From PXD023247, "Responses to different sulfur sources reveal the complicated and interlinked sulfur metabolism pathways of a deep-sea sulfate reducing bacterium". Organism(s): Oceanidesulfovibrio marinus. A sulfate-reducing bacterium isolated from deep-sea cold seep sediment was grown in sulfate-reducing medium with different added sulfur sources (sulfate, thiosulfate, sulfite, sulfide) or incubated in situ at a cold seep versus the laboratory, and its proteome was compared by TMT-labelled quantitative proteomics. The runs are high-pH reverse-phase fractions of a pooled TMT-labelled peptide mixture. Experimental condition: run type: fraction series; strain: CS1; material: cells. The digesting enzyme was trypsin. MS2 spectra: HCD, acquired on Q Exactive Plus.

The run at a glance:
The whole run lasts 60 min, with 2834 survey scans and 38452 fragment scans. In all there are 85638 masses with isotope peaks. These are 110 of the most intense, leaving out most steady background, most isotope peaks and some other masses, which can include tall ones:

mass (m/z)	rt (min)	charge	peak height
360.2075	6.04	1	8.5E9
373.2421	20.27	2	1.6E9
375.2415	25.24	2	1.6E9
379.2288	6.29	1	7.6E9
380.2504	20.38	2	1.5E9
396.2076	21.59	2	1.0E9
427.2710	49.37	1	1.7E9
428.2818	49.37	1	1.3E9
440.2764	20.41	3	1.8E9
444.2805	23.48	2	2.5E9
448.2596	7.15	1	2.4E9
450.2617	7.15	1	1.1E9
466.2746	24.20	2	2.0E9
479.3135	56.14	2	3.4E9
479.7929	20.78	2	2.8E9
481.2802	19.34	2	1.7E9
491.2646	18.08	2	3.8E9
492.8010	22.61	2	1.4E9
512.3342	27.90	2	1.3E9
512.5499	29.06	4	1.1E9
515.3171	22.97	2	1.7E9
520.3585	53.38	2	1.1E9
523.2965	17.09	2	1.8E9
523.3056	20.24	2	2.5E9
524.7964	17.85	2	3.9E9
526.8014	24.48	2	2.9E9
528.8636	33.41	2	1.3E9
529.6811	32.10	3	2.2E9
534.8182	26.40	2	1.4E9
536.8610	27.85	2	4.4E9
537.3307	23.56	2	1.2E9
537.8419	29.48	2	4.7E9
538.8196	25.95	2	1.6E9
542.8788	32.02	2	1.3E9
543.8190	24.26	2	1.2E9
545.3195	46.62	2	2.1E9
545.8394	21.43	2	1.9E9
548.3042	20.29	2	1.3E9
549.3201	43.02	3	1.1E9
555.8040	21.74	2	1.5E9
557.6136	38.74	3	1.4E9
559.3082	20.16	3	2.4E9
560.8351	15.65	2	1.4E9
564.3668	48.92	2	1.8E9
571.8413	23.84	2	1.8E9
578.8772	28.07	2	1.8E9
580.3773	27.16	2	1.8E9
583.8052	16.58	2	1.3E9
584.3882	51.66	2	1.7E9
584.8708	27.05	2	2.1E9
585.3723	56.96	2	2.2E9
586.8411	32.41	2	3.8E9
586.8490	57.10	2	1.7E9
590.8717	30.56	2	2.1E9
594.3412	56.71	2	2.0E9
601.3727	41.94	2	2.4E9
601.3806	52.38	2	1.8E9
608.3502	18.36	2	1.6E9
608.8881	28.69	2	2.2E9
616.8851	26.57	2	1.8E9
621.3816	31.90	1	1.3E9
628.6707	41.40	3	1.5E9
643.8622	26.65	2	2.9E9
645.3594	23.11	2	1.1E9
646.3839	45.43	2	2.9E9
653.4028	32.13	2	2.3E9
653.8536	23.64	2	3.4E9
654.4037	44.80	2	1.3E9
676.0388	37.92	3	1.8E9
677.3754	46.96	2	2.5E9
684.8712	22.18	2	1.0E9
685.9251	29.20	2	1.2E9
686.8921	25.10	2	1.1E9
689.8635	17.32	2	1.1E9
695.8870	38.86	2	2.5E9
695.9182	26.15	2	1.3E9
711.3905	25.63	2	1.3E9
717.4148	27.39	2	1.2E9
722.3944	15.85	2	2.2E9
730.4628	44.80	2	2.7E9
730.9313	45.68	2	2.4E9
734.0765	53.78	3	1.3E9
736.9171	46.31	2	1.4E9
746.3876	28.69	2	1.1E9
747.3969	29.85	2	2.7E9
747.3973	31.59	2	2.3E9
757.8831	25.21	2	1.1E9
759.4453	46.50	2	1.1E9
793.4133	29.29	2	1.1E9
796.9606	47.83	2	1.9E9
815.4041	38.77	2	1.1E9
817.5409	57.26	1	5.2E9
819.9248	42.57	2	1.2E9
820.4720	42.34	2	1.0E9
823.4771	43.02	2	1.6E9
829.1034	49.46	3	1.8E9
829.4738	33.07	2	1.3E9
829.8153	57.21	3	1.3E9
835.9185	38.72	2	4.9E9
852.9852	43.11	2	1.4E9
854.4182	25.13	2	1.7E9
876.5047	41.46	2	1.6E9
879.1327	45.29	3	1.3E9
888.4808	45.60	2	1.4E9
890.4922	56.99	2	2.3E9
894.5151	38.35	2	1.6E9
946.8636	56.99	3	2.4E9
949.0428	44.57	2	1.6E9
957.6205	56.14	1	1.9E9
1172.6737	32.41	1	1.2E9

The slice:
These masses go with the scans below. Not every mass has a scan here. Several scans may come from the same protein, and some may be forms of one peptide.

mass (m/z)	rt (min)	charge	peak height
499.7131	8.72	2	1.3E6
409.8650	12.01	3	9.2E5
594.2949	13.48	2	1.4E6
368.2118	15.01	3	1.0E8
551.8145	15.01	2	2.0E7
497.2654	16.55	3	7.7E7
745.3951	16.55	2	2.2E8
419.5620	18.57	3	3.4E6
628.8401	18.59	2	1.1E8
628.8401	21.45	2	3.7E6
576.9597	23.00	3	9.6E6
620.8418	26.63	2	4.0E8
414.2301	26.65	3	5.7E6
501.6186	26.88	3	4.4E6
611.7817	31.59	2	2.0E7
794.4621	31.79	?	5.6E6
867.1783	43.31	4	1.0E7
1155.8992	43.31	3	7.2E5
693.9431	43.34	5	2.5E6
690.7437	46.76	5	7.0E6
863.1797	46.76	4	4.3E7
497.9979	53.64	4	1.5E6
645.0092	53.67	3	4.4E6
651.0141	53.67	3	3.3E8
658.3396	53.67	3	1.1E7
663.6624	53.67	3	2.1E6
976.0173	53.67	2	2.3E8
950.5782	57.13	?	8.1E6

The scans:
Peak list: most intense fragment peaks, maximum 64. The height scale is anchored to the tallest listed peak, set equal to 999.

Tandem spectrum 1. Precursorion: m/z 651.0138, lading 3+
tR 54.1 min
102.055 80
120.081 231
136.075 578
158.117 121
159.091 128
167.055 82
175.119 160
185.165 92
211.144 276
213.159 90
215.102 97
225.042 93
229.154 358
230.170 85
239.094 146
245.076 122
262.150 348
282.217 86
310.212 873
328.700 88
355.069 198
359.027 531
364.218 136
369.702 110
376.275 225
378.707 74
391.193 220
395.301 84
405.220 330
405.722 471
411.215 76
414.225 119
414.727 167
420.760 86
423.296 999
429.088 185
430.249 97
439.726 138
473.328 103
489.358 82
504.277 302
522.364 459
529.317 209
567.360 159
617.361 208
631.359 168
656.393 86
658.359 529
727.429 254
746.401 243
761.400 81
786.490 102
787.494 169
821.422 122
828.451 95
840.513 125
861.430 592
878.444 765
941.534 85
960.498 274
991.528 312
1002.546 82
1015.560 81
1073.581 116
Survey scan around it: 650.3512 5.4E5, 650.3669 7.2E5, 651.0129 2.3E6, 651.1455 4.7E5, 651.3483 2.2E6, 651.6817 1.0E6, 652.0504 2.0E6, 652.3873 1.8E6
Peak assignments: {"y1 +R": 175.119, "y2 +S": 262.150, "y3 +E": 391.193, "y4 +L": 504.277, "y5 +I": 617.361, "y6 +E": 746.401, "y7 +D": 861.430, "y8 +V": 960.498, "y9 +L": 1073.581, "b2 +(tmt)-EA": 430.249, "b3 +V": 529.317, "b4 +E": 658.359, "b5 +Y": 821.422, "b6 +G": 878.444, "b7 +L": 991.528, "immonium E": 102.055, "immonium Y": 136.075, "whole tag": 230.170}
Match: (tmt)-EAVEYGLVDEILESR
Reliability: 99%
Source protein: ATP-dependent Clp protease proteolytic subunit (clpP, A0A6P1ZFE2)

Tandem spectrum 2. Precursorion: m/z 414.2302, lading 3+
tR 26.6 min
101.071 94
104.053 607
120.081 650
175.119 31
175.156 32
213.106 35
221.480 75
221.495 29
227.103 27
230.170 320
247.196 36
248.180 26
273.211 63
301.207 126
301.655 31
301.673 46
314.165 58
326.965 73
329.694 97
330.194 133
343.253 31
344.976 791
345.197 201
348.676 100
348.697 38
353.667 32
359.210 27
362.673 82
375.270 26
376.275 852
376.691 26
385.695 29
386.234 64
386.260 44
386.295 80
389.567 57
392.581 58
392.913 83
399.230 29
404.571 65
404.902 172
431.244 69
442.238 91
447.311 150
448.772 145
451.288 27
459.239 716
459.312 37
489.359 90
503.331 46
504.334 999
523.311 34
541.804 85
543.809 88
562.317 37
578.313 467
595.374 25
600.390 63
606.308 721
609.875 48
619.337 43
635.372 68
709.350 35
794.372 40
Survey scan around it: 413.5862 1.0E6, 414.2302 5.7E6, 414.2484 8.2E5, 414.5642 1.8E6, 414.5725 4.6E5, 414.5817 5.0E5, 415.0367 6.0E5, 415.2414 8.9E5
Peak assignments: {"y1 +K(tmt)": 376.275, "y2 +A": 447.311, "y3 +G": 504.334, "y4 +M": 635.372, "b1 +(tmt)-D": 345.197, "b2 +N": 459.239, "b3 +F": 606.308, "b5 +MG": 794.372, "a2": 431.244, "a3": 578.313, "immonium M": 104.053, "immonium F": 120.081, "whole tag": 230.170}
Match: (tmt)-DNFMGAK(tmt)
Reliability: 99%
Source protein: ATP-dependent Clp protease proteolytic subunit (clpP, A0A6P1ZFE2)

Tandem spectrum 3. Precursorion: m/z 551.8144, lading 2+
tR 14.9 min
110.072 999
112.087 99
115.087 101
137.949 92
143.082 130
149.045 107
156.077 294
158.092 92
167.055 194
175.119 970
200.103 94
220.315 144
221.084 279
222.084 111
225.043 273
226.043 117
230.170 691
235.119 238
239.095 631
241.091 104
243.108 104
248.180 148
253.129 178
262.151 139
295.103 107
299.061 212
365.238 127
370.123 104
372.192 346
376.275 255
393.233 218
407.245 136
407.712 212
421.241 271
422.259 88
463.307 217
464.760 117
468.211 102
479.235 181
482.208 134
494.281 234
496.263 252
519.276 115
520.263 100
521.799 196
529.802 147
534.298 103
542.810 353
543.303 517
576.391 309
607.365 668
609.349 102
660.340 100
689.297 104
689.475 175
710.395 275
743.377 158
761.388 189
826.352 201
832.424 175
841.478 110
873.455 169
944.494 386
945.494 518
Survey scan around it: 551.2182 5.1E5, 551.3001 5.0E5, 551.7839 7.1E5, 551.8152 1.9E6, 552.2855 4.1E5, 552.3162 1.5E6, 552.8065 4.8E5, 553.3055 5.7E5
Peak assignments: {"y1 +R": 175.119, "y2 +S": 262.151, "y4 +PH": 496.263, "y5 +L": 609.349, "y6 +T": 710.395, "b1 +(tmt)-Y": 393.233, "b2 +T": 494.281, "b3 +L": 607.365, "b5 +PH": 841.478, "b5++": 421.241, "b6++ +S": 464.760, "y1-NH3": 158.092, "y4-NH3": 479.235, "a1": 365.238, "p-H2O++": 542.810, "p-NH3++": 543.303, "immonium H": 110.072, "immonium R-NH3": 112.087, "whole tag": 230.170}
Match: (tmt)-YTLPHSR
Reliability: 98%
Source protein: ATP-dependent Clp protease proteolytic subunit (clpP, A0A6P1ZFE2)

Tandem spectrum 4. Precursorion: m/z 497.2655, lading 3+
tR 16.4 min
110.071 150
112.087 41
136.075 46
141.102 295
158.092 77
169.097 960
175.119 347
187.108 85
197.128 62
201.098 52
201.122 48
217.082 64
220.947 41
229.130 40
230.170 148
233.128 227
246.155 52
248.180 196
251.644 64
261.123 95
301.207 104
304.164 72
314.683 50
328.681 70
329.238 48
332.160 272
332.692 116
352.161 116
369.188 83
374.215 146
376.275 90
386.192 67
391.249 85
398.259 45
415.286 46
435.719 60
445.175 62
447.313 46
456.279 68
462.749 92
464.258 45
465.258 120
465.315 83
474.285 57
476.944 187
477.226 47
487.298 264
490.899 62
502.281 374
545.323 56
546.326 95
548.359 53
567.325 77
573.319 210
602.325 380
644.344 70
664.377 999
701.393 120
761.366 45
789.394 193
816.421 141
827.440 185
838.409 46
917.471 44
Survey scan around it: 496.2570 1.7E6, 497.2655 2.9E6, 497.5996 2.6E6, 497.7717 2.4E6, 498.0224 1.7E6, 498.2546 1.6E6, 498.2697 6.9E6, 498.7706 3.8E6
Peak assignments: {"y1 +R": 175.119, "y2 +A": 246.155, "y3 +Q": 374.215, "y4 +I": 487.298, "y5 +D": 602.325, "y6 +V": 701.393, "y7 +D": 816.421, "y8 +T": 917.471, "b3 +(tmt)-SGQ": 502.281, "b4 +A": 573.319, "b6 +TD": 789.394, "y1-NH3": 158.092, "y2-NH3": 229.130, "a3": 474.285, "a4": 545.323, "immonium R-NH3": 112.087, "whole tag": 230.170}
Match: (tmt)-SGQATDVDIQAR
Reliability: 99%
Source protein: ATP-dependent Clp protease proteolytic subunit (clpP, A0A6P1ZFE2)

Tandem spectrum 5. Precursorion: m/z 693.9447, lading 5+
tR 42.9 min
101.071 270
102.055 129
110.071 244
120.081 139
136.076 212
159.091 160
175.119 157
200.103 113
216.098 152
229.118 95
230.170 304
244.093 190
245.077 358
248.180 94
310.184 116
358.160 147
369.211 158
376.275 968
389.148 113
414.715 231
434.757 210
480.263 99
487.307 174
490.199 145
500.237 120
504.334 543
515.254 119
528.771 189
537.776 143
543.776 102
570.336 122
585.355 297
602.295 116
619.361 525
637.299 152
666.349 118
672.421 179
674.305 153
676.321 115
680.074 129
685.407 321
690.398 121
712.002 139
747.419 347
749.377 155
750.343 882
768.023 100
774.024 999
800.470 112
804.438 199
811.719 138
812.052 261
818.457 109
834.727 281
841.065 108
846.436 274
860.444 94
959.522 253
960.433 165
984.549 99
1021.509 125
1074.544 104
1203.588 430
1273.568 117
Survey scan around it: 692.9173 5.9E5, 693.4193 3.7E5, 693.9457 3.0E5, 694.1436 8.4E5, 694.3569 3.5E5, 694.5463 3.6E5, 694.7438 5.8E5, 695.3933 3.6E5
Peak assignments: {"y1 +K(tmt)": 376.275, "y2 +Q": 504.334, "y3 +D": 619.361, "y3++": 310.184, "y4 +A": 690.398, "y5 +G": 747.419, "y6 +A": 818.457, "b7++": 543.776, "b14+++": 674.305, "b15+++ +L": 712.002, "b16+++ +D": 750.343, "b17+++ +A": 774.024, "b18+++ +L": 811.719, "y2-NH3": 487.307, "internal QA": 200.103, "internal SQ": 216.098, "internal LD": 229.118, "internal DQ": 244.093, "internal ELD": 358.160, "immonium Q": 101.071, "immonium E": 102.055, "immonium H": 110.071, "immonium Y": 136.076, "immonium W": 159.091, "whole tag": 230.170, "b18+++ M+1": 812.052}
Match: (tmt)-MEPLRDDM(ox)WAYHTELDALSQAGADQK(tmt)
Reliability: 75%
Other possibilities: (tmt)-M(ox)EPLRDDMWAYHTELDALSQAGADQK(tmt) (prob. 10%)
Source protein: Periplasmic heavy metal sensor (E8L03_14765, A0ABX6NHL0)

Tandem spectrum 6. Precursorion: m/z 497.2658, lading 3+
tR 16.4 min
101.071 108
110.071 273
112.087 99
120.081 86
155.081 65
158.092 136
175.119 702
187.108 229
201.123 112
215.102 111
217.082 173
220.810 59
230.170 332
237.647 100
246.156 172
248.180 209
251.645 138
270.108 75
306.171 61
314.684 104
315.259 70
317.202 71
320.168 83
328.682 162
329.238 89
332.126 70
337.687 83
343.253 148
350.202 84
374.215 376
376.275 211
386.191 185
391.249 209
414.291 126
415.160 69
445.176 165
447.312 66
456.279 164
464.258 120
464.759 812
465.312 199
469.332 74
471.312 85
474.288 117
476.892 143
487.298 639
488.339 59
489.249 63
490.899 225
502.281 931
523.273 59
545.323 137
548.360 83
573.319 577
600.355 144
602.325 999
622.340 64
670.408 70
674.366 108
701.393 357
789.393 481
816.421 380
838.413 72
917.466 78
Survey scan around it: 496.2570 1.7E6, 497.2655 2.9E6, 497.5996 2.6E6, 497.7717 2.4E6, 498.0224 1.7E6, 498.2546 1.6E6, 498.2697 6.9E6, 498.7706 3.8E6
The same precursor as scan 4 and at about the same time. Shared peaks include scan 4's y1, y2, y3, y4, y5, y6, y7 and y8.
Peak assignments: {"y1 +R": 175.119, "y2 +A": 246.156, "y3 +Q": 374.215, "y4 +I": 487.298, "y5 +D": 602.325, "y6 +V": 701.393, "y7 +D": 816.421, "y8 +T": 917.466, "b1 +(tmt)-S": 317.202, "b3 +GQ": 502.281, "b4 +A": 573.319, "b5 +T": 674.366, "b6 +D": 789.393, "y1-NH3": 158.092, "a3": 474.288, "a4": 545.323, "internal DV-CO": 187.108, "internal DV": 215.102, "internal TD": 217.082, "immonium Q": 101.071, "immonium R-NH3": 112.087, "whole tag": 230.170}
Match: (tmt)-SGQATDVDIQAR
Reliability: 99%
Source protein: ATP-dependent Clp protease proteolytic subunit (clpP, A0A6P1ZFE2)

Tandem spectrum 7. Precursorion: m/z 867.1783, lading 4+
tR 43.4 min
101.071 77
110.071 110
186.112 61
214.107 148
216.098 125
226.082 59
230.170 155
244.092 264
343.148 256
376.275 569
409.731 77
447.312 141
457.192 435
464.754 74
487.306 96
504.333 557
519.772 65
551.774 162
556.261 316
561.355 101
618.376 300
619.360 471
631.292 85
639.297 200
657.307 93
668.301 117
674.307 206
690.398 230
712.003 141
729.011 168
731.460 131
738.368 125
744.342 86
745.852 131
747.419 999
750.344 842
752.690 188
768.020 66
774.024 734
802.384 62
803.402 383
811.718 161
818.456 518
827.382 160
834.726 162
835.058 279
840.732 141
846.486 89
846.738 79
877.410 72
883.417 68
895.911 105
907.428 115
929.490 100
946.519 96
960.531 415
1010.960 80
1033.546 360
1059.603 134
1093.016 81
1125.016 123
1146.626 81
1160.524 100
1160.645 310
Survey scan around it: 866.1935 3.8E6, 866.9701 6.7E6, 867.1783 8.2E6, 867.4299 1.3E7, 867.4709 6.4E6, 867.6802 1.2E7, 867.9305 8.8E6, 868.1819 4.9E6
Peak assignments: {"y1 +K(tmt)": 376.275, "y2 +Q": 504.333, "y3 +D": 619.360, "y4 +A": 690.398, "y5 +G": 747.419, "y6 +A": 818.456, "y6++": 409.731, "y7 +Q": 946.519, "y8 +S": 1033.546, "y9 +L": 1146.626, "b7++": 551.774, "b10++ +MWA": 745.852, "b11++ +Y": 827.382, "b12++ +H": 895.911, "b13+++ +T": 631.292, "b14++ +E": 1010.960, "b14+++": 674.307, "b15+++ +L": 712.003, "b16++ +D": 1125.016, "b16+++": 750.344, "b17++ +A": 1160.524, "b17+++": 774.024, "b18+++ +L": 811.718, "b19+++ +S": 840.732, "b20+++ +Q": 883.417, "y2-NH3": 487.306, "y7-NH3": 929.490, "y7-H2O++": 464.754, "internal SQ": 216.098, "internal DQ": 244.092, "immonium Q": 101.071, "immonium H": 110.071, "whole tag": 230.170}
Match: (tmt)-M(ox)EPLRDDMWAYHTELDALSQAGADQK(tmt)
Reliability: 98%
Source protein: Periplasmic heavy metal sensor (E8L03_14765, A0ABX6NHL0)

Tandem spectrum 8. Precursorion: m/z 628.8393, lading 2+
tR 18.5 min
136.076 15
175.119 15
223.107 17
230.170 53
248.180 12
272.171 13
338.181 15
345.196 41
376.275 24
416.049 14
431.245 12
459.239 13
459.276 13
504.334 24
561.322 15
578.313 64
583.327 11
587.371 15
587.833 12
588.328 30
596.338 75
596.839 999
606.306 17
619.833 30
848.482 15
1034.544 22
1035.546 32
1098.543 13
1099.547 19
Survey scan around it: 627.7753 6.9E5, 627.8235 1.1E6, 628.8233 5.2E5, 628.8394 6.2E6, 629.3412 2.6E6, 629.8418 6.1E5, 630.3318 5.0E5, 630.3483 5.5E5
Compared with scan 2, the neutral mass is about 16.00 Da heavier. Recurring here: that scan's b1, b2, b3, y1 and y3.
Peak assignments: {"y1 +K(tmt)": 376.275, "y3 +GA": 504.334, "b1 +(tmt)-D": 345.196, "b2 +N": 459.239, "b3 +F": 606.306, "y4-CH4SO": 587.371, "y6-CH4SO": 848.482, "a2": 431.245, "a3": 578.313, "p-CH4SO++": 596.839, "p-H2O++": 619.833, "whole tag": 230.170}
Match: (tmt)-DNFM(ox)GAK(tmt)
Reliability: 90%
Source protein: ATP-dependent Clp protease proteolytic subunit (clpP, A0A6P1ZFE2)

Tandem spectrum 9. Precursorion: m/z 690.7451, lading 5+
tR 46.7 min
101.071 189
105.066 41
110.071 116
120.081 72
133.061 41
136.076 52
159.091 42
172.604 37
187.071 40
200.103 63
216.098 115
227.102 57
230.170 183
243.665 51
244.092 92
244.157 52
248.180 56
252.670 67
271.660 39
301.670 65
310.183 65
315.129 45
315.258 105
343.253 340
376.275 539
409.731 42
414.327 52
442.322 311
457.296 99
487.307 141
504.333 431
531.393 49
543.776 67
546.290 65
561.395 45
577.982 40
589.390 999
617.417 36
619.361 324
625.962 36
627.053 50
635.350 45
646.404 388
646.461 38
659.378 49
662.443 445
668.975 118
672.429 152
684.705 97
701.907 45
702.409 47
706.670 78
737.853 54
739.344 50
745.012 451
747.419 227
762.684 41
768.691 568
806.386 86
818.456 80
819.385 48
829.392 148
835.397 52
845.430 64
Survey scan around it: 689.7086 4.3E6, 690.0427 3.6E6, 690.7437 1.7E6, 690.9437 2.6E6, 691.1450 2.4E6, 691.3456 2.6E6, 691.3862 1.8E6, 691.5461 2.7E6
Compared with scan 7, this peptide measures about 15.99 Da lighter. The peaks in common include scan 7's y1, y2, y3, y5, y6 and y6++. Moved by the same mass, divided by the ion's charge: that scan's b7++ to 543.776, b10++ to 737.853, b11++ to 819.385, b13+++ to 625.962, b14+++ to 668.975.
Peak assignments: {"y1 +K(tmt)": 376.275, "y2 +Q": 504.333, "y2++": 252.670, "y3 +D": 619.361, "y3++": 310.183, "y5 +GA": 747.419, "y6 +A": 818.456, "y6++": 409.731, "b7++": 543.776, "b10++ +MWA": 737.853, "b11++ +Y": 819.385, "b13+++ +HT": 625.962, "b14+++ +E": 668.975, "b15+++ +L": 706.670, "b16+++ +D": 745.012, "b17+++ +A": 768.691, "b18+++ +L": 806.386, "b19+++ +S": 835.397, "y2-NH3": 487.307, "y2-NH3++": 244.157, "y3-NH3++": 301.670, "internal DA": 187.071, "internal QA": 200.103, "internal SQ": 216.098, "internal EP": 227.102, "internal DQ": 244.092, "internal ADQ": 315.129, "immonium Q": 101.071, "immonium H": 110.071, "immonium Y": 136.076, "immonium W": 159.091, "whole tag": 230.170}
Match: (tmt)-MEPLRDDMWAYHTELDALSQAGADQK(tmt)
Reliability: 99%
Source protein: Periplasmic heavy metal sensor (E8L03_14765, A0ABX6NHL0)

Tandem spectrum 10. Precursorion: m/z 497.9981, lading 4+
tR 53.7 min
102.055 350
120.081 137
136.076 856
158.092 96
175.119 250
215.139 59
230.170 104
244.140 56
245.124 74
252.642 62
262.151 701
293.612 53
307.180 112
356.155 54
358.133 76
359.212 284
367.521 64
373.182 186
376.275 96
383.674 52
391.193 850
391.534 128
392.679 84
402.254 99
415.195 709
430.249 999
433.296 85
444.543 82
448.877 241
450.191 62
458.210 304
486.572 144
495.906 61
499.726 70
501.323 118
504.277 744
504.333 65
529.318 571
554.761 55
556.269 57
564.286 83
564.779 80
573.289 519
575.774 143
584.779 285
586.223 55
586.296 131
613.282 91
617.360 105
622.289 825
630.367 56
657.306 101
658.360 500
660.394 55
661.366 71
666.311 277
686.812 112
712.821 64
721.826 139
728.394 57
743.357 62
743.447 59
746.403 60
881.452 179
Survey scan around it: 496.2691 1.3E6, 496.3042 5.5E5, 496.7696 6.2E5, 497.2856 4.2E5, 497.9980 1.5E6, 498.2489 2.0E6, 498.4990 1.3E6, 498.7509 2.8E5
Compared with scan 1, this peptide measures about 37.94 Da heavier. Recurring here: scan 1's b3, b4, y1, y2, y3, y4, y5 and y6.
Peak assignments: {"y1 +R": 175.119, "y2 +S": 262.151, "y3 +E": 391.193, "y4 +L": 504.277, "y4++": 252.642, "y5 +I": 617.360, "y6 +E": 746.403, "y7++ +D(ca)": 450.191, "y8++ +V": 499.726, "y9++ +L": 556.269, "y10++ +G": 584.779, "y11++ +Y": 666.311, "b1 +(tmt)-E": 359.212, "b2 +A": 430.249, "b3 +V": 529.318, "b4 +E": 658.360, "y1-NH3": 158.092, "y2-H2O": 244.140, "y2-NH3": 245.124, "y3-H2O": 373.182, "y6-H2O": 728.394, "y10-H2O++": 575.774, "y11-H2O++": 657.306, "y12-H2O++": 721.826, "a2": 402.254, "a3": 501.323, "a4": 630.367, "immonium E": 102.055, "immonium Y": 136.076, "whole tag": 230.170}
Match: (tmt)-EAVEYGLVDEILESR and a calcium ion in place of two protons (+37.947 Da), position not fixed by the fragments
Reliability: 90%
Source protein: ATP-dependent Clp protease proteolytic subunit (clpP, A0A6P1ZFE2)

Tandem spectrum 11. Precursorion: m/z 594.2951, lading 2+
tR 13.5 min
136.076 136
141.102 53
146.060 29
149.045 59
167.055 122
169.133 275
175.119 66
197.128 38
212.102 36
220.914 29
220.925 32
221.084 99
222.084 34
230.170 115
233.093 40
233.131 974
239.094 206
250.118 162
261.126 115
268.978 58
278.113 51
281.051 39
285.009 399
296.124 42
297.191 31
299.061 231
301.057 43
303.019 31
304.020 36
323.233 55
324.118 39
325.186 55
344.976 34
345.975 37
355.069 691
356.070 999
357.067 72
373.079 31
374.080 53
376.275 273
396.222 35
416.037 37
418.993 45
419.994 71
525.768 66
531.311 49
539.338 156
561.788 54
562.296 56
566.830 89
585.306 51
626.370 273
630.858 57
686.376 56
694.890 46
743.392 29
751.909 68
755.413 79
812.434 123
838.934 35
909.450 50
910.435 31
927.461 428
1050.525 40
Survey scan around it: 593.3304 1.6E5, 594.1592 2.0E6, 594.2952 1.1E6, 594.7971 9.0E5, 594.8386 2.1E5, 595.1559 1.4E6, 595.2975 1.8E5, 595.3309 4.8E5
Peak assignments: nothing assigned
Match: no reliable match

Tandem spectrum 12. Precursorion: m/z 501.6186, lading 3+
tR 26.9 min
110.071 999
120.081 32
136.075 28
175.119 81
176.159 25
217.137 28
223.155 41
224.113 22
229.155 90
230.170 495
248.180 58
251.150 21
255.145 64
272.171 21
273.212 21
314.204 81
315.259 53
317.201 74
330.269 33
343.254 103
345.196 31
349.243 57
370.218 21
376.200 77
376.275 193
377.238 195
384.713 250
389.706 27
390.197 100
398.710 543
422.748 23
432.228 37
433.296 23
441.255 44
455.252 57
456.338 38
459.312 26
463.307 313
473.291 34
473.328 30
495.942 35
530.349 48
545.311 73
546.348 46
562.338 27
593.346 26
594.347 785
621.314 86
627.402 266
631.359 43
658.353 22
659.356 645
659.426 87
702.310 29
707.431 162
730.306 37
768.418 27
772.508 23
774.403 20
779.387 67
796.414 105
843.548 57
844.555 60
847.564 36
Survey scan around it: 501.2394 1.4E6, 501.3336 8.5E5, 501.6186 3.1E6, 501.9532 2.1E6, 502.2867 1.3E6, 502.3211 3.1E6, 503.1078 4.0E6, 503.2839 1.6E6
Peak assignments: {"y1 +K(tmt)": 376.275, "y2 +S": 463.307, "y3 +M": 594.347, "y4 +I": 707.431, "y5++ +H": 422.748, "b1 +(tmt)-D": 345.196, "b2 +S": 432.228, "b3 +L": 545.311, "b4 +N": 659.356, "b5 +H": 796.414, "b5++": 398.710, "b6++ +I": 455.252, "y2-H2O++": 223.155, "b5-NH3": 779.387, "b5-H2O++": 389.706, "b5-NH3++": 390.197, "a1": 317.201, "a4": 631.359, "a5": 768.418, "p-NH3+++": 495.942, "internal HI": 251.150, "immonium H": 110.071, "whole tag": 230.170}
Match: (tmt)-DSLNHIMSK(tmt)
Reliability: 99%
Source protein: ATP-dependent Clp protease proteolytic subunit (clpP, A0A6P1ZFE2)

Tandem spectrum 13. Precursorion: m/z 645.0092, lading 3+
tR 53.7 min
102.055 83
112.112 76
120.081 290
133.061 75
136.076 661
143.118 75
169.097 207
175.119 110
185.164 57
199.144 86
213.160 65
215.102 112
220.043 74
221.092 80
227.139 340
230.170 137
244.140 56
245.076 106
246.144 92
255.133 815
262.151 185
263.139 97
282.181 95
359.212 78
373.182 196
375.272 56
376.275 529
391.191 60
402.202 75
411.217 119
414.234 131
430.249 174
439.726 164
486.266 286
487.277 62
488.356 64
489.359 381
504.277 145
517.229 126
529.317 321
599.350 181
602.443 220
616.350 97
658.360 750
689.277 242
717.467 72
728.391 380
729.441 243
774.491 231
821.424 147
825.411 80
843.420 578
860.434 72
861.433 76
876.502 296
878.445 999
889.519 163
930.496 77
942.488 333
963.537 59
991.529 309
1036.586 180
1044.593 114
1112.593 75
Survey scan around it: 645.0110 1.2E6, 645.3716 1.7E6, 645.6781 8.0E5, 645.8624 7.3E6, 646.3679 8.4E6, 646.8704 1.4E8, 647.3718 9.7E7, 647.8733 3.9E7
Peak assignments: nothing assigned
Match: none found

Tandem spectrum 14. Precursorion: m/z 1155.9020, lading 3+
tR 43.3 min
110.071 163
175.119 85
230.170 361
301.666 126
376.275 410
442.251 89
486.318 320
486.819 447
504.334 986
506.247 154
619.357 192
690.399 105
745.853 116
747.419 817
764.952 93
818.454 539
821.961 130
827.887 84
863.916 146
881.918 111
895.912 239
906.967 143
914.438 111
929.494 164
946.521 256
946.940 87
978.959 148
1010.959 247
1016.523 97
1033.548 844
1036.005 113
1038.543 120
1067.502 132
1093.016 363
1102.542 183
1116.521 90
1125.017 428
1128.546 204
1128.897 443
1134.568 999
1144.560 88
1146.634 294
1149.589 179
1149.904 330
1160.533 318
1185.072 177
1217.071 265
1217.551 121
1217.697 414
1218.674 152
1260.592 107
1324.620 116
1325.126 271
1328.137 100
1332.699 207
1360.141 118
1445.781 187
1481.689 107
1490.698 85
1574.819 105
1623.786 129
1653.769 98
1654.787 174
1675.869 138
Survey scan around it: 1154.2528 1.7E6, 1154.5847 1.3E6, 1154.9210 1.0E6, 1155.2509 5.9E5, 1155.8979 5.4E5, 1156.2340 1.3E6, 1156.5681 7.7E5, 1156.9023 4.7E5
The same neutral mass as scan 7, in a different charge state and at about the same time. Recurring here: that scan's y2, y3, y4, y5, y6, y7, y8 and y9.
Peak assignments: {"y1 +K(tmt)": 376.275, "y2 +Q": 504.334, "y3 +D": 619.357, "y4 +A": 690.399, "y5 +G": 747.419, "y6 +A": 818.454, "y7 +Q": 946.521, "y8 +S": 1033.548, "y9 +L": 1146.634, "y11 +DA": 1332.699, "y12 +L": 1445.781, "y13 +E": 1574.819, "y14 +T": 1675.869, "y15++ +H": 906.967, "b2 +(tmt)-M(ox)E": 506.247, "b7": 1102.542, "b10 +MWA": 1490.698, "b10++": 745.853, "b11 +Y": 1653.769, "b12++ +H": 895.912, "b14++ +TE": 1010.959, "b15++ +L": 1067.502, "b16++ +D": 1125.017, "b17++ +A": 1160.533, "b18++ +L": 1217.071, "b19++ +S": 1260.592, "b20++ +Q": 1324.620, "b21++ +A": 1360.141, "b24++ +GAD": 1481.689, "y7-NH3": 929.494, "y8-NH3": 1016.523, "b2-CH4SO": 442.251, "b7-CH4SO": 1038.543, "p-CH4SO+++": 1134.568, "p-H2O+++": 1149.904, "immonium H": 110.071, "whole tag": 230.170, "b20++ M+1": 1325.126, "b11 M+1": 1654.787}
Match: (tmt)-M(ox)EPLRDDMWAYHTELDALSQAGADQK(tmt)
Reliability: 99%
Source protein: Periplasmic heavy metal sensor (E8L03_14765, A0ABX6NHL0)

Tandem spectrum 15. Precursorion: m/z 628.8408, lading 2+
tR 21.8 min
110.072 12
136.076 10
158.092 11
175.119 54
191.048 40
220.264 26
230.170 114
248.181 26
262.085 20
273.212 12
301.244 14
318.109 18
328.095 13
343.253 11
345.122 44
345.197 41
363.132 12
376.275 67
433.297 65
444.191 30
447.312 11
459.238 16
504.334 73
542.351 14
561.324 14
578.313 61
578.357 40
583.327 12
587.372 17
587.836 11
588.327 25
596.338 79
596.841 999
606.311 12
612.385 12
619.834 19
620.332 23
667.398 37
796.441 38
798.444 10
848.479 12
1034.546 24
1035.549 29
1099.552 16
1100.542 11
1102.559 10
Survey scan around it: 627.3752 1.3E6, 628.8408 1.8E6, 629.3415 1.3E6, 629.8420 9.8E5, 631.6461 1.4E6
Same precursor as scan 8, but 3 min later. Recurring here: scan 8's b1, b2, b3, y1 and y3.
Peak assignments: {"y1 +K(tmt)": 376.275, "y2 +A": 447.312, "y3 +G": 504.334, "y5 +FM(ox)": 798.444, "b1 +(tmt)-D": 345.197, "b2 +N": 459.238, "b3 +F": 606.311, "y4-CH4SO": 587.372, "y6-CH4SO": 848.479, "a3": 578.313, "p-CH4SO++": 596.841, "p-H2O++": 619.834, "p-NH3++": 620.332, "whole tag": 230.170}
Match: (tmt)-DNFM(ox)GAK(tmt)
Reliability: 90%
Source protein: ATP-dependent Clp protease proteolytic subunit (clpP, A0A6P1ZFE2)

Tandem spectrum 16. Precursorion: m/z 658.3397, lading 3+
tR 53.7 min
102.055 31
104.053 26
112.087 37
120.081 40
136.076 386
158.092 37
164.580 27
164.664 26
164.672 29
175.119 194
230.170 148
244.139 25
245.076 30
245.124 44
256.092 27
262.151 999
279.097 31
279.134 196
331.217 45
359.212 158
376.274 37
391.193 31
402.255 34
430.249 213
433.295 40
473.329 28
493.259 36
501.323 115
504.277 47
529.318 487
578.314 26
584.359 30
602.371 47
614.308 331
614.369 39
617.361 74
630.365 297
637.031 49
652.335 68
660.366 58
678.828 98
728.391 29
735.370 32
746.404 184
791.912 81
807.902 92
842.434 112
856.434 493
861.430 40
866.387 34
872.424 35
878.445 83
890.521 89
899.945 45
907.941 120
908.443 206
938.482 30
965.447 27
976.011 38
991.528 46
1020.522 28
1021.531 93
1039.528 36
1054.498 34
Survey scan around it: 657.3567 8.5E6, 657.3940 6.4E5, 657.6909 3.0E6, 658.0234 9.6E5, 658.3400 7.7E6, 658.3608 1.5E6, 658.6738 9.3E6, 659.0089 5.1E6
Relative to scan 1, the neutral mass is about 21.98 Da heavier. Recurring here: that scan's b6, b7, y1, y2, y3, y4, y5 and y6.
Peak assignments: {"y1 +R": 175.119, "y2 +S": 262.151, "y3 +E": 391.193, "y4 +L": 504.277, "y5 +I": 617.361, "y6 +E": 746.404, "y14++": 807.902, "b1 +(tmt)-E": 359.212, "b2 +A": 430.249, "b3 +V": 529.318, "b6 +EYG": 878.445, "b7 +L": 991.528, "y1-NH3": 158.092, "y2-H2O": 244.139, "y2-NH3": 245.124, "y6-H2O": 728.391, "y7-NH3": 866.387, "y8-NH3": 965.447, "a1": 331.217, "a2": 402.255, "a3": 501.323, "p-H2O+++": 652.335, "immonium E": 102.055, "immonium R-NH3": 112.087, "immonium Y": 136.076, "whole tag": 230.170}
Match: (tmt)-EAVEYGLVDEILESR and a sodium ion in place of a proton (+21.982 Da), position not fixed by the fragments
Reliability: 90%
Source protein: ATP-dependent Clp protease proteolytic subunit (clpP, A0A6P1ZFE2)

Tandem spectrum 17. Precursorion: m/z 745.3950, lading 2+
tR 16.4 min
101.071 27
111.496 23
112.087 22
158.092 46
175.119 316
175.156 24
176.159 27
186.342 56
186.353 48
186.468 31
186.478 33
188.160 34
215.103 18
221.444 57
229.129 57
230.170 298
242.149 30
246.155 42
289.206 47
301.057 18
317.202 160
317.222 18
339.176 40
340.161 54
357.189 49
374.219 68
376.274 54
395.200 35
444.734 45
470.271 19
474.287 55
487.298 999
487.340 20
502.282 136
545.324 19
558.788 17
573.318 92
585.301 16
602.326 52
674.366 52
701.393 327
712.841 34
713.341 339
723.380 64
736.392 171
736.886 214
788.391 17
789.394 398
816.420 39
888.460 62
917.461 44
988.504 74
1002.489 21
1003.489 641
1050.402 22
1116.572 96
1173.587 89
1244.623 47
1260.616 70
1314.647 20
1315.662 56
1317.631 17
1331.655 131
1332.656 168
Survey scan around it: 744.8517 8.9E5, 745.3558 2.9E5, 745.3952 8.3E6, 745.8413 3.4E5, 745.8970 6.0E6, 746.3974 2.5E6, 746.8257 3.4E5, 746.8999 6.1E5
Same neutral mass as scan 6, at another charge and at about the same time. The peaks in common include that scan's b6, y1, y2, y4, y5, y6, y7 and y8.
Peak assignments: {"y1 +R": 175.119, "y2 +A": 246.155, "y4 +IQ": 487.298, "y5 +D": 602.326, "y6 +V": 701.393, "y7 +D": 816.420, "y8 +T": 917.461, "y9 +A": 988.504, "y10++ +Q": 558.788, "y11 +G": 1173.587, "b1 +(tmt)-S": 317.202, "b2 +G": 374.219, "b3 +Q": 502.282, "b4 +A": 573.318, "b5 +T": 674.366, "b6 +D": 789.394, "b7 +V": 888.460, "b8 +D": 1003.489, "b9 +I": 1116.572, "b10 +Q": 1244.623, "b11 +A": 1315.662, "y1-NH3": 158.092, "y2-NH3": 229.129, "y3-NH3": 357.189, "y4-NH3": 470.271, "y5-NH3": 585.301, "a1": 289.206, "a3": 474.287, "a4": 545.324, "p-H2O++": 736.392, "p-NH3++": 736.886, "internal DV": 215.103, "internal IQ": 242.149, "immonium Q": 101.071, "immonium R-NH3": 112.087, "whole tag": 230.170}
Match: (tmt)-SGQATDVDIQAR
Reliability: 99%
Source protein: ATP-dependent Clp protease proteolytic subunit (clpP, A0A6P1ZFE2)

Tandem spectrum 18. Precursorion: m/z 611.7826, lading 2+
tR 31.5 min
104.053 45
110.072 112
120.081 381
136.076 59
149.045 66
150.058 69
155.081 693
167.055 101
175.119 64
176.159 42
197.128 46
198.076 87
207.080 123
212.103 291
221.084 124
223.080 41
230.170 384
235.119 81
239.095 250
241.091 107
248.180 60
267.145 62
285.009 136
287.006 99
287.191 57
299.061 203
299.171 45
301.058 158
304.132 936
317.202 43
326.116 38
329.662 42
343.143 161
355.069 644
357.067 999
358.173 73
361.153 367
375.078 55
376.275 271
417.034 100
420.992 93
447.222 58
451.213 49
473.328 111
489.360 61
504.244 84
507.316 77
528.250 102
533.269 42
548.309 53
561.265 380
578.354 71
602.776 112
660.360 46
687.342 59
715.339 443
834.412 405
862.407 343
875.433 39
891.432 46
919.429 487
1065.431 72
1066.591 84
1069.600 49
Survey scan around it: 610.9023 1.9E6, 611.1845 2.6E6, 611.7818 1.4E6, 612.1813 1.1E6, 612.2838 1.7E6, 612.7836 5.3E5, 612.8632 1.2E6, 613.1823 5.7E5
Peak assignments: {"y1 +M": 150.058, "y2 +G": 207.080, "y3 +P": 304.132, "y4 +G": 361.153, "b1 +(tmt)-G": 287.191, "b2 +C(cam)": 447.222, "b3 +G": 504.244, "b4 +G": 561.265, "b6 +PG": 715.339, "b7 +F": 862.407, "b8 +G": 919.429, "y4-H2O": 343.143, "a4": 533.269, "a6": 687.342, "a7": 834.412, "a8": 891.432, "p-H2O++": 602.776, "internal GGP": 212.103, "immonium M": 104.053, "immonium F": 120.081, "whole tag": 230.170}
Match: (tmt)-GC(cam)GGPGFGPGM
Reliability: 99%
Source protein: Periplasmic heavy metal sensor (E8L03_14765, A0ABX6NHL0)

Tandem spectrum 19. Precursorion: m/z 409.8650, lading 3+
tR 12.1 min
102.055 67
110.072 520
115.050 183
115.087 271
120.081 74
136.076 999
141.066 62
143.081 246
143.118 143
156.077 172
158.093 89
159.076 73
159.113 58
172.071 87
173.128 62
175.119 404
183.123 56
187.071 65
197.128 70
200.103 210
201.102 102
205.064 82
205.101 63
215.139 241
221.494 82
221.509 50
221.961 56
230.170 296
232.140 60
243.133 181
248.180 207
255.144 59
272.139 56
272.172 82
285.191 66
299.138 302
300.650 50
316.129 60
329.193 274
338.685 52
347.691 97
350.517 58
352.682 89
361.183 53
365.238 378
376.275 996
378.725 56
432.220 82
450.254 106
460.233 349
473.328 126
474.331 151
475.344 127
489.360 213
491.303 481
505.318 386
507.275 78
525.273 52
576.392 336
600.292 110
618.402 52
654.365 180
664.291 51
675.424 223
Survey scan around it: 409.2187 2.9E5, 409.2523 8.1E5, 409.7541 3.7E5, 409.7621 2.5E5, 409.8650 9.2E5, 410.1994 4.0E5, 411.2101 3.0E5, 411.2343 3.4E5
Peak assignments: {"y1 +R": 175.119, "y2 +P": 272.172, "y3 +G": 329.193, "y4 +M": 460.233, "y6 +GM(ox)": 664.291, "y1-NH3": 158.093, "y2-NH3": 255.144, "y6-CH4SO": 600.292, "immonium Y": 136.076, "whole tag": 230.170}
Match: (tmt)-GGGYGM(ox)MGPR
Reliability: 95%
Source protein: Periplasmic heavy metal sensor (E8L03_14765, A0ABX6NHL0)

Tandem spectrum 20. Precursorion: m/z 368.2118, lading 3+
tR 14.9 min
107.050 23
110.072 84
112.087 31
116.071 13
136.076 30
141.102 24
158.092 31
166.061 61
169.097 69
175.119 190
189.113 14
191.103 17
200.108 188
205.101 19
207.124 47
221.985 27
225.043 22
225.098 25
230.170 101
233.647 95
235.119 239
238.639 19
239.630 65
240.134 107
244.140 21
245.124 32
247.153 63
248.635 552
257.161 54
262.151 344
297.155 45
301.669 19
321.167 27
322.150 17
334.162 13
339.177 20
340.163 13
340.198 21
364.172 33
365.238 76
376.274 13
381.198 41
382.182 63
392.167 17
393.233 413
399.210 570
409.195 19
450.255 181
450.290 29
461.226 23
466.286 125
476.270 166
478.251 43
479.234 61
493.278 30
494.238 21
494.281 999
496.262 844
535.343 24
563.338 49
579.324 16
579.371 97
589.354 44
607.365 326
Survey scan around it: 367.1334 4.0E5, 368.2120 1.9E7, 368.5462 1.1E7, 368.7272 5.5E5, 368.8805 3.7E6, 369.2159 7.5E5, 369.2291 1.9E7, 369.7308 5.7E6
Same neutral mass as scan 3, at another charge and at about the same time. The peaks in common include scan 3's b1, b2, b3, y1, y2 and y4.
Peak assignments: {"y1 +R": 175.119, "y2 +S": 262.151, "y3 +H": 399.210, "y3++": 200.108, "y4 +P": 496.262, "y4++": 248.635, "b1 +(tmt)-Y": 393.233, "b2 +T": 494.281, "b3 +L": 607.365, "y1-NH3": 158.092, "y2-H2O": 244.140, "y2-NH3": 245.124, "y3-H2O": 381.198, "y3-NH3": 382.182, "y3-H2O++": 191.103, "y4-H2O": 478.251, "y4-NH3": 479.234, "y4-H2O++": 239.630, "b2-H2O": 476.270, "b3-H2O": 589.354, "a1": 365.238, "a2": 466.286, "a3": 579.371, "internal PH-CO": 207.124, "internal HS": 225.098, "internal PH": 235.119, "internal PHS": 322.150, "immonium H": 110.072, "immonium R-NH3": 112.087, "immonium Y": 136.076, "whole tag": 230.170}
Match: (tmt)-YTLPHSR
Reliability: 99%
Source protein: ATP-dependent Clp protease proteolytic subunit (clpP, A0A6P1ZFE2)

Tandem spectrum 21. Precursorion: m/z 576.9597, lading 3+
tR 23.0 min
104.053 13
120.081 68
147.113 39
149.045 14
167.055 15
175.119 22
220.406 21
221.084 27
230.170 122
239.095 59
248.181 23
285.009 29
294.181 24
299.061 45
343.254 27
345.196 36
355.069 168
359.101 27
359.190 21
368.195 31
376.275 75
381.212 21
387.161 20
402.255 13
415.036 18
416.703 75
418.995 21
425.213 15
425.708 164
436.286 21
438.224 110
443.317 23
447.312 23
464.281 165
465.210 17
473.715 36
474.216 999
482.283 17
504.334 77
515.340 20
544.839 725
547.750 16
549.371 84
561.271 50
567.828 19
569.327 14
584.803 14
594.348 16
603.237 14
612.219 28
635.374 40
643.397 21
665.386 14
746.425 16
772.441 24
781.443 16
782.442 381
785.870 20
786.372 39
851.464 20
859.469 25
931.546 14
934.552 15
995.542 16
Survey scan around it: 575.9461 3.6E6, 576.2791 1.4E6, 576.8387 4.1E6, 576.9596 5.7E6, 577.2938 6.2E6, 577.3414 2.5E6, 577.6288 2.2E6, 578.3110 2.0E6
Relative to scan 2, the neutral mass is about 488.19 Da heavier. Recurring here: scan 2's b1, y1, y2, y3 and y4.
Peak assignments: {"y1 +K(tmt)": 376.275, "y2 +A": 447.312, "y3 +G": 504.334, "y4 +M": 635.374, "y5 +F": 782.442, "y8++ +RDN(deam)": 584.803, "b1 +(tmt)-D": 345.196, "b3 +TD": 561.271, "b4++ +R": 359.190, "b5++ +D": 416.703, "b6++ +N(deam)": 474.216, "b7++ +F": 547.750, "b6-H2O++": 465.210, "internal DRD": 387.161, "immonium M": 104.053, "immonium F": 120.081, "whole tag": 230.170}
Match: (tmt)-DTDRDN(deam)FMGAK(tmt)
Reliability: 99%
Source protein: ATP-dependent Clp protease proteolytic subunit (clpP, A0A6P1ZFE2)

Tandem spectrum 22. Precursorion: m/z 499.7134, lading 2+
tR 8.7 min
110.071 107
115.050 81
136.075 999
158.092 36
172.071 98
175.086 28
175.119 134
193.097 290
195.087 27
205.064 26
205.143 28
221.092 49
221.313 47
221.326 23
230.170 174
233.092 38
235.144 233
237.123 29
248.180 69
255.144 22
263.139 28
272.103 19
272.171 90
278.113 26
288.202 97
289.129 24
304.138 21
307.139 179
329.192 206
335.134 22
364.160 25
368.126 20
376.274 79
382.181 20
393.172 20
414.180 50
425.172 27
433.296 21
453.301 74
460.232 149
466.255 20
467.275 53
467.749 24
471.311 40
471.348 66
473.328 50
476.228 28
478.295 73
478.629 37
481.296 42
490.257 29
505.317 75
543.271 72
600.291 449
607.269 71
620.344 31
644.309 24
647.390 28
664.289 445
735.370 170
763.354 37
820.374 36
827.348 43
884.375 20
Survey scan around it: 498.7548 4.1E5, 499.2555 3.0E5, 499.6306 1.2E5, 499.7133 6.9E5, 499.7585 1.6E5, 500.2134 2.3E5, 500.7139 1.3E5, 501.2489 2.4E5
Compared with scan 19, the neutral mass is about 229.16 Da lighter. The peaks in common include scan 19's y1, y2, y3, y4 and y6.
Peak assignments: {"y1 +R": 175.119, "y2 +P": 272.171, "y3 +G": 329.192, "y4 +M": 460.232, "y5 +M(ox)": 607.269, "y5++": 304.138, "y6 +G": 664.289, "y7 +Y": 827.348, "y7++": 414.180, "y8 +G": 884.375, "b2 +GG": 115.050, "b3 +G": 172.071, "b4 +Y": 335.134, "y1-NH3": 158.092, "y2-NH3": 255.144, "y5-CH4SO": 543.271, "y6-CH4SO": 600.291, "y7-CH4SO": 763.354, "y7-CH4SO++": 382.181, "y8-CH4SO": 820.374, "a4": 307.139, "internal GY-CO": 193.097, "internal GM(ox)": 205.064, "internal GY": 221.092, "internal GGY": 278.113, "internal YGM(ox)": 368.126, "immonium Y": 136.075}
Match: GGGYGM(ox)MGPR
Reliability: 85%
Other possibilities: GGGYGMM(ox)GPR (prob. 15%)
Source protein: Periplasmic heavy metal sensor (E8L03_14765, A0ABX6NHL0)

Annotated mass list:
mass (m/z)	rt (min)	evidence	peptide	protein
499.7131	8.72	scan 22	GGGYGM(ox)MGPR (site uncertain)	Periplasmic heavy metal sensor (A0ABX6NHL0)
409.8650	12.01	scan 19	(tmt)-GGGYGM(ox)MGPR	Periplasmic heavy metal sensor (A0ABX6NHL0)
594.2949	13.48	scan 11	no label	-
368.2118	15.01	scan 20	(tmt)-YTLPHSR	clpP
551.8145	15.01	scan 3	(tmt)-YTLPHSR	clpP
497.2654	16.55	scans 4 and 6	(tmt)-SGQATDVDIQAR	clpP
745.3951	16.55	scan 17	(tmt)-SGQATDVDIQAR	clpP
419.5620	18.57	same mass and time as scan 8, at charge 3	(tmt)-DNFM(ox)GAK(tmt)	clpP
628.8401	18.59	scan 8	(tmt)-DNFM(ox)GAK(tmt)	clpP
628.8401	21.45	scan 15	(tmt)-DNFM(ox)GAK(tmt)	clpP
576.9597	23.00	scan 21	(tmt)-DTDRDN(deam)FMGAK(tmt)	clpP
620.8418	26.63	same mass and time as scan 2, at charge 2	(tmt)-DNFMGAK(tmt)	clpP
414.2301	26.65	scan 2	(tmt)-DNFMGAK(tmt)	clpP
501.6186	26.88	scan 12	(tmt)-DSLNHIMSK(tmt)	clpP
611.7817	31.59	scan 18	(tmt)-GC(cam)GGPGFGPGM	Periplasmic heavy metal sensor (A0ABX6NHL0)
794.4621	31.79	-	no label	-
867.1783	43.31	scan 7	(tmt)-M(ox)EPLRDDMWAYHTELDALSQAGADQK(tmt)	Periplasmic heavy metal sensor (A0ABX6NHL0)
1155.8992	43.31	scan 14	(tmt)-M(ox)EPLRDDMWAYHTELDALSQAGADQK(tmt)	Periplasmic heavy metal sensor (A0ABX6NHL0)
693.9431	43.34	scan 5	(tmt)-MEPLRDDM(ox)WAYHTELDALSQAGADQK(tmt) (site uncertain)	Periplasmic heavy metal sensor (A0ABX6NHL0)
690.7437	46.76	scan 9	(tmt)-MEPLRDDMWAYHTELDALSQAGADQK(tmt)	Periplasmic heavy metal sensor (A0ABX6NHL0)
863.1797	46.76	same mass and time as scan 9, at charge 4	(tmt)-MEPLRDDMWAYHTELDALSQAGADQK(tmt)	Periplasmic heavy metal sensor (A0ABX6NHL0)
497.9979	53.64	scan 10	(tmt)-EAVEYGLVDEILESR, carrying a calcium ion in place of two protons (+37.947 Da) at an undetermined site	clpP
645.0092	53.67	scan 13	no label	-
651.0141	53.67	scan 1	(tmt)-EAVEYGLVDEILESR	clpP
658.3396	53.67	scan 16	(tmt)-EAVEYGLVDEILESR and a sodium ion in place of a proton (+21.982 Da), position not fixed by the fragments	clpP
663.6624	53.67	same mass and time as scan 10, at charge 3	(tmt)-EAVEYGLVDEILESR, carrying a calcium ion in place of two protons (+37.947 Da) at an undetermined site	clpP
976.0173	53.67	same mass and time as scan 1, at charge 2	(tmt)-EAVEYGLVDEILESR	clpP
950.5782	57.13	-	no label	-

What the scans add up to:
- Scans 1, 2, 3, 4, 6, 8, 10, 12, 15, 16, 17, 20 and 21: 6 peptides of ATP-dependent Clp protease proteolytic subunit (clpP, A0A6P1ZFE2). These scans cover residues 115-121, 132-143, 150-158 and 170-195 of its 200 residues.
- Scans 5, 7, 9, 14, 18, 19 and 22: 3 peptides of Periplasmic heavy metal sensor (E8L03_14765, A0ABX6NHL0). These scans cover residues 67-92, 131-141 and 172-181 of its 195 residues.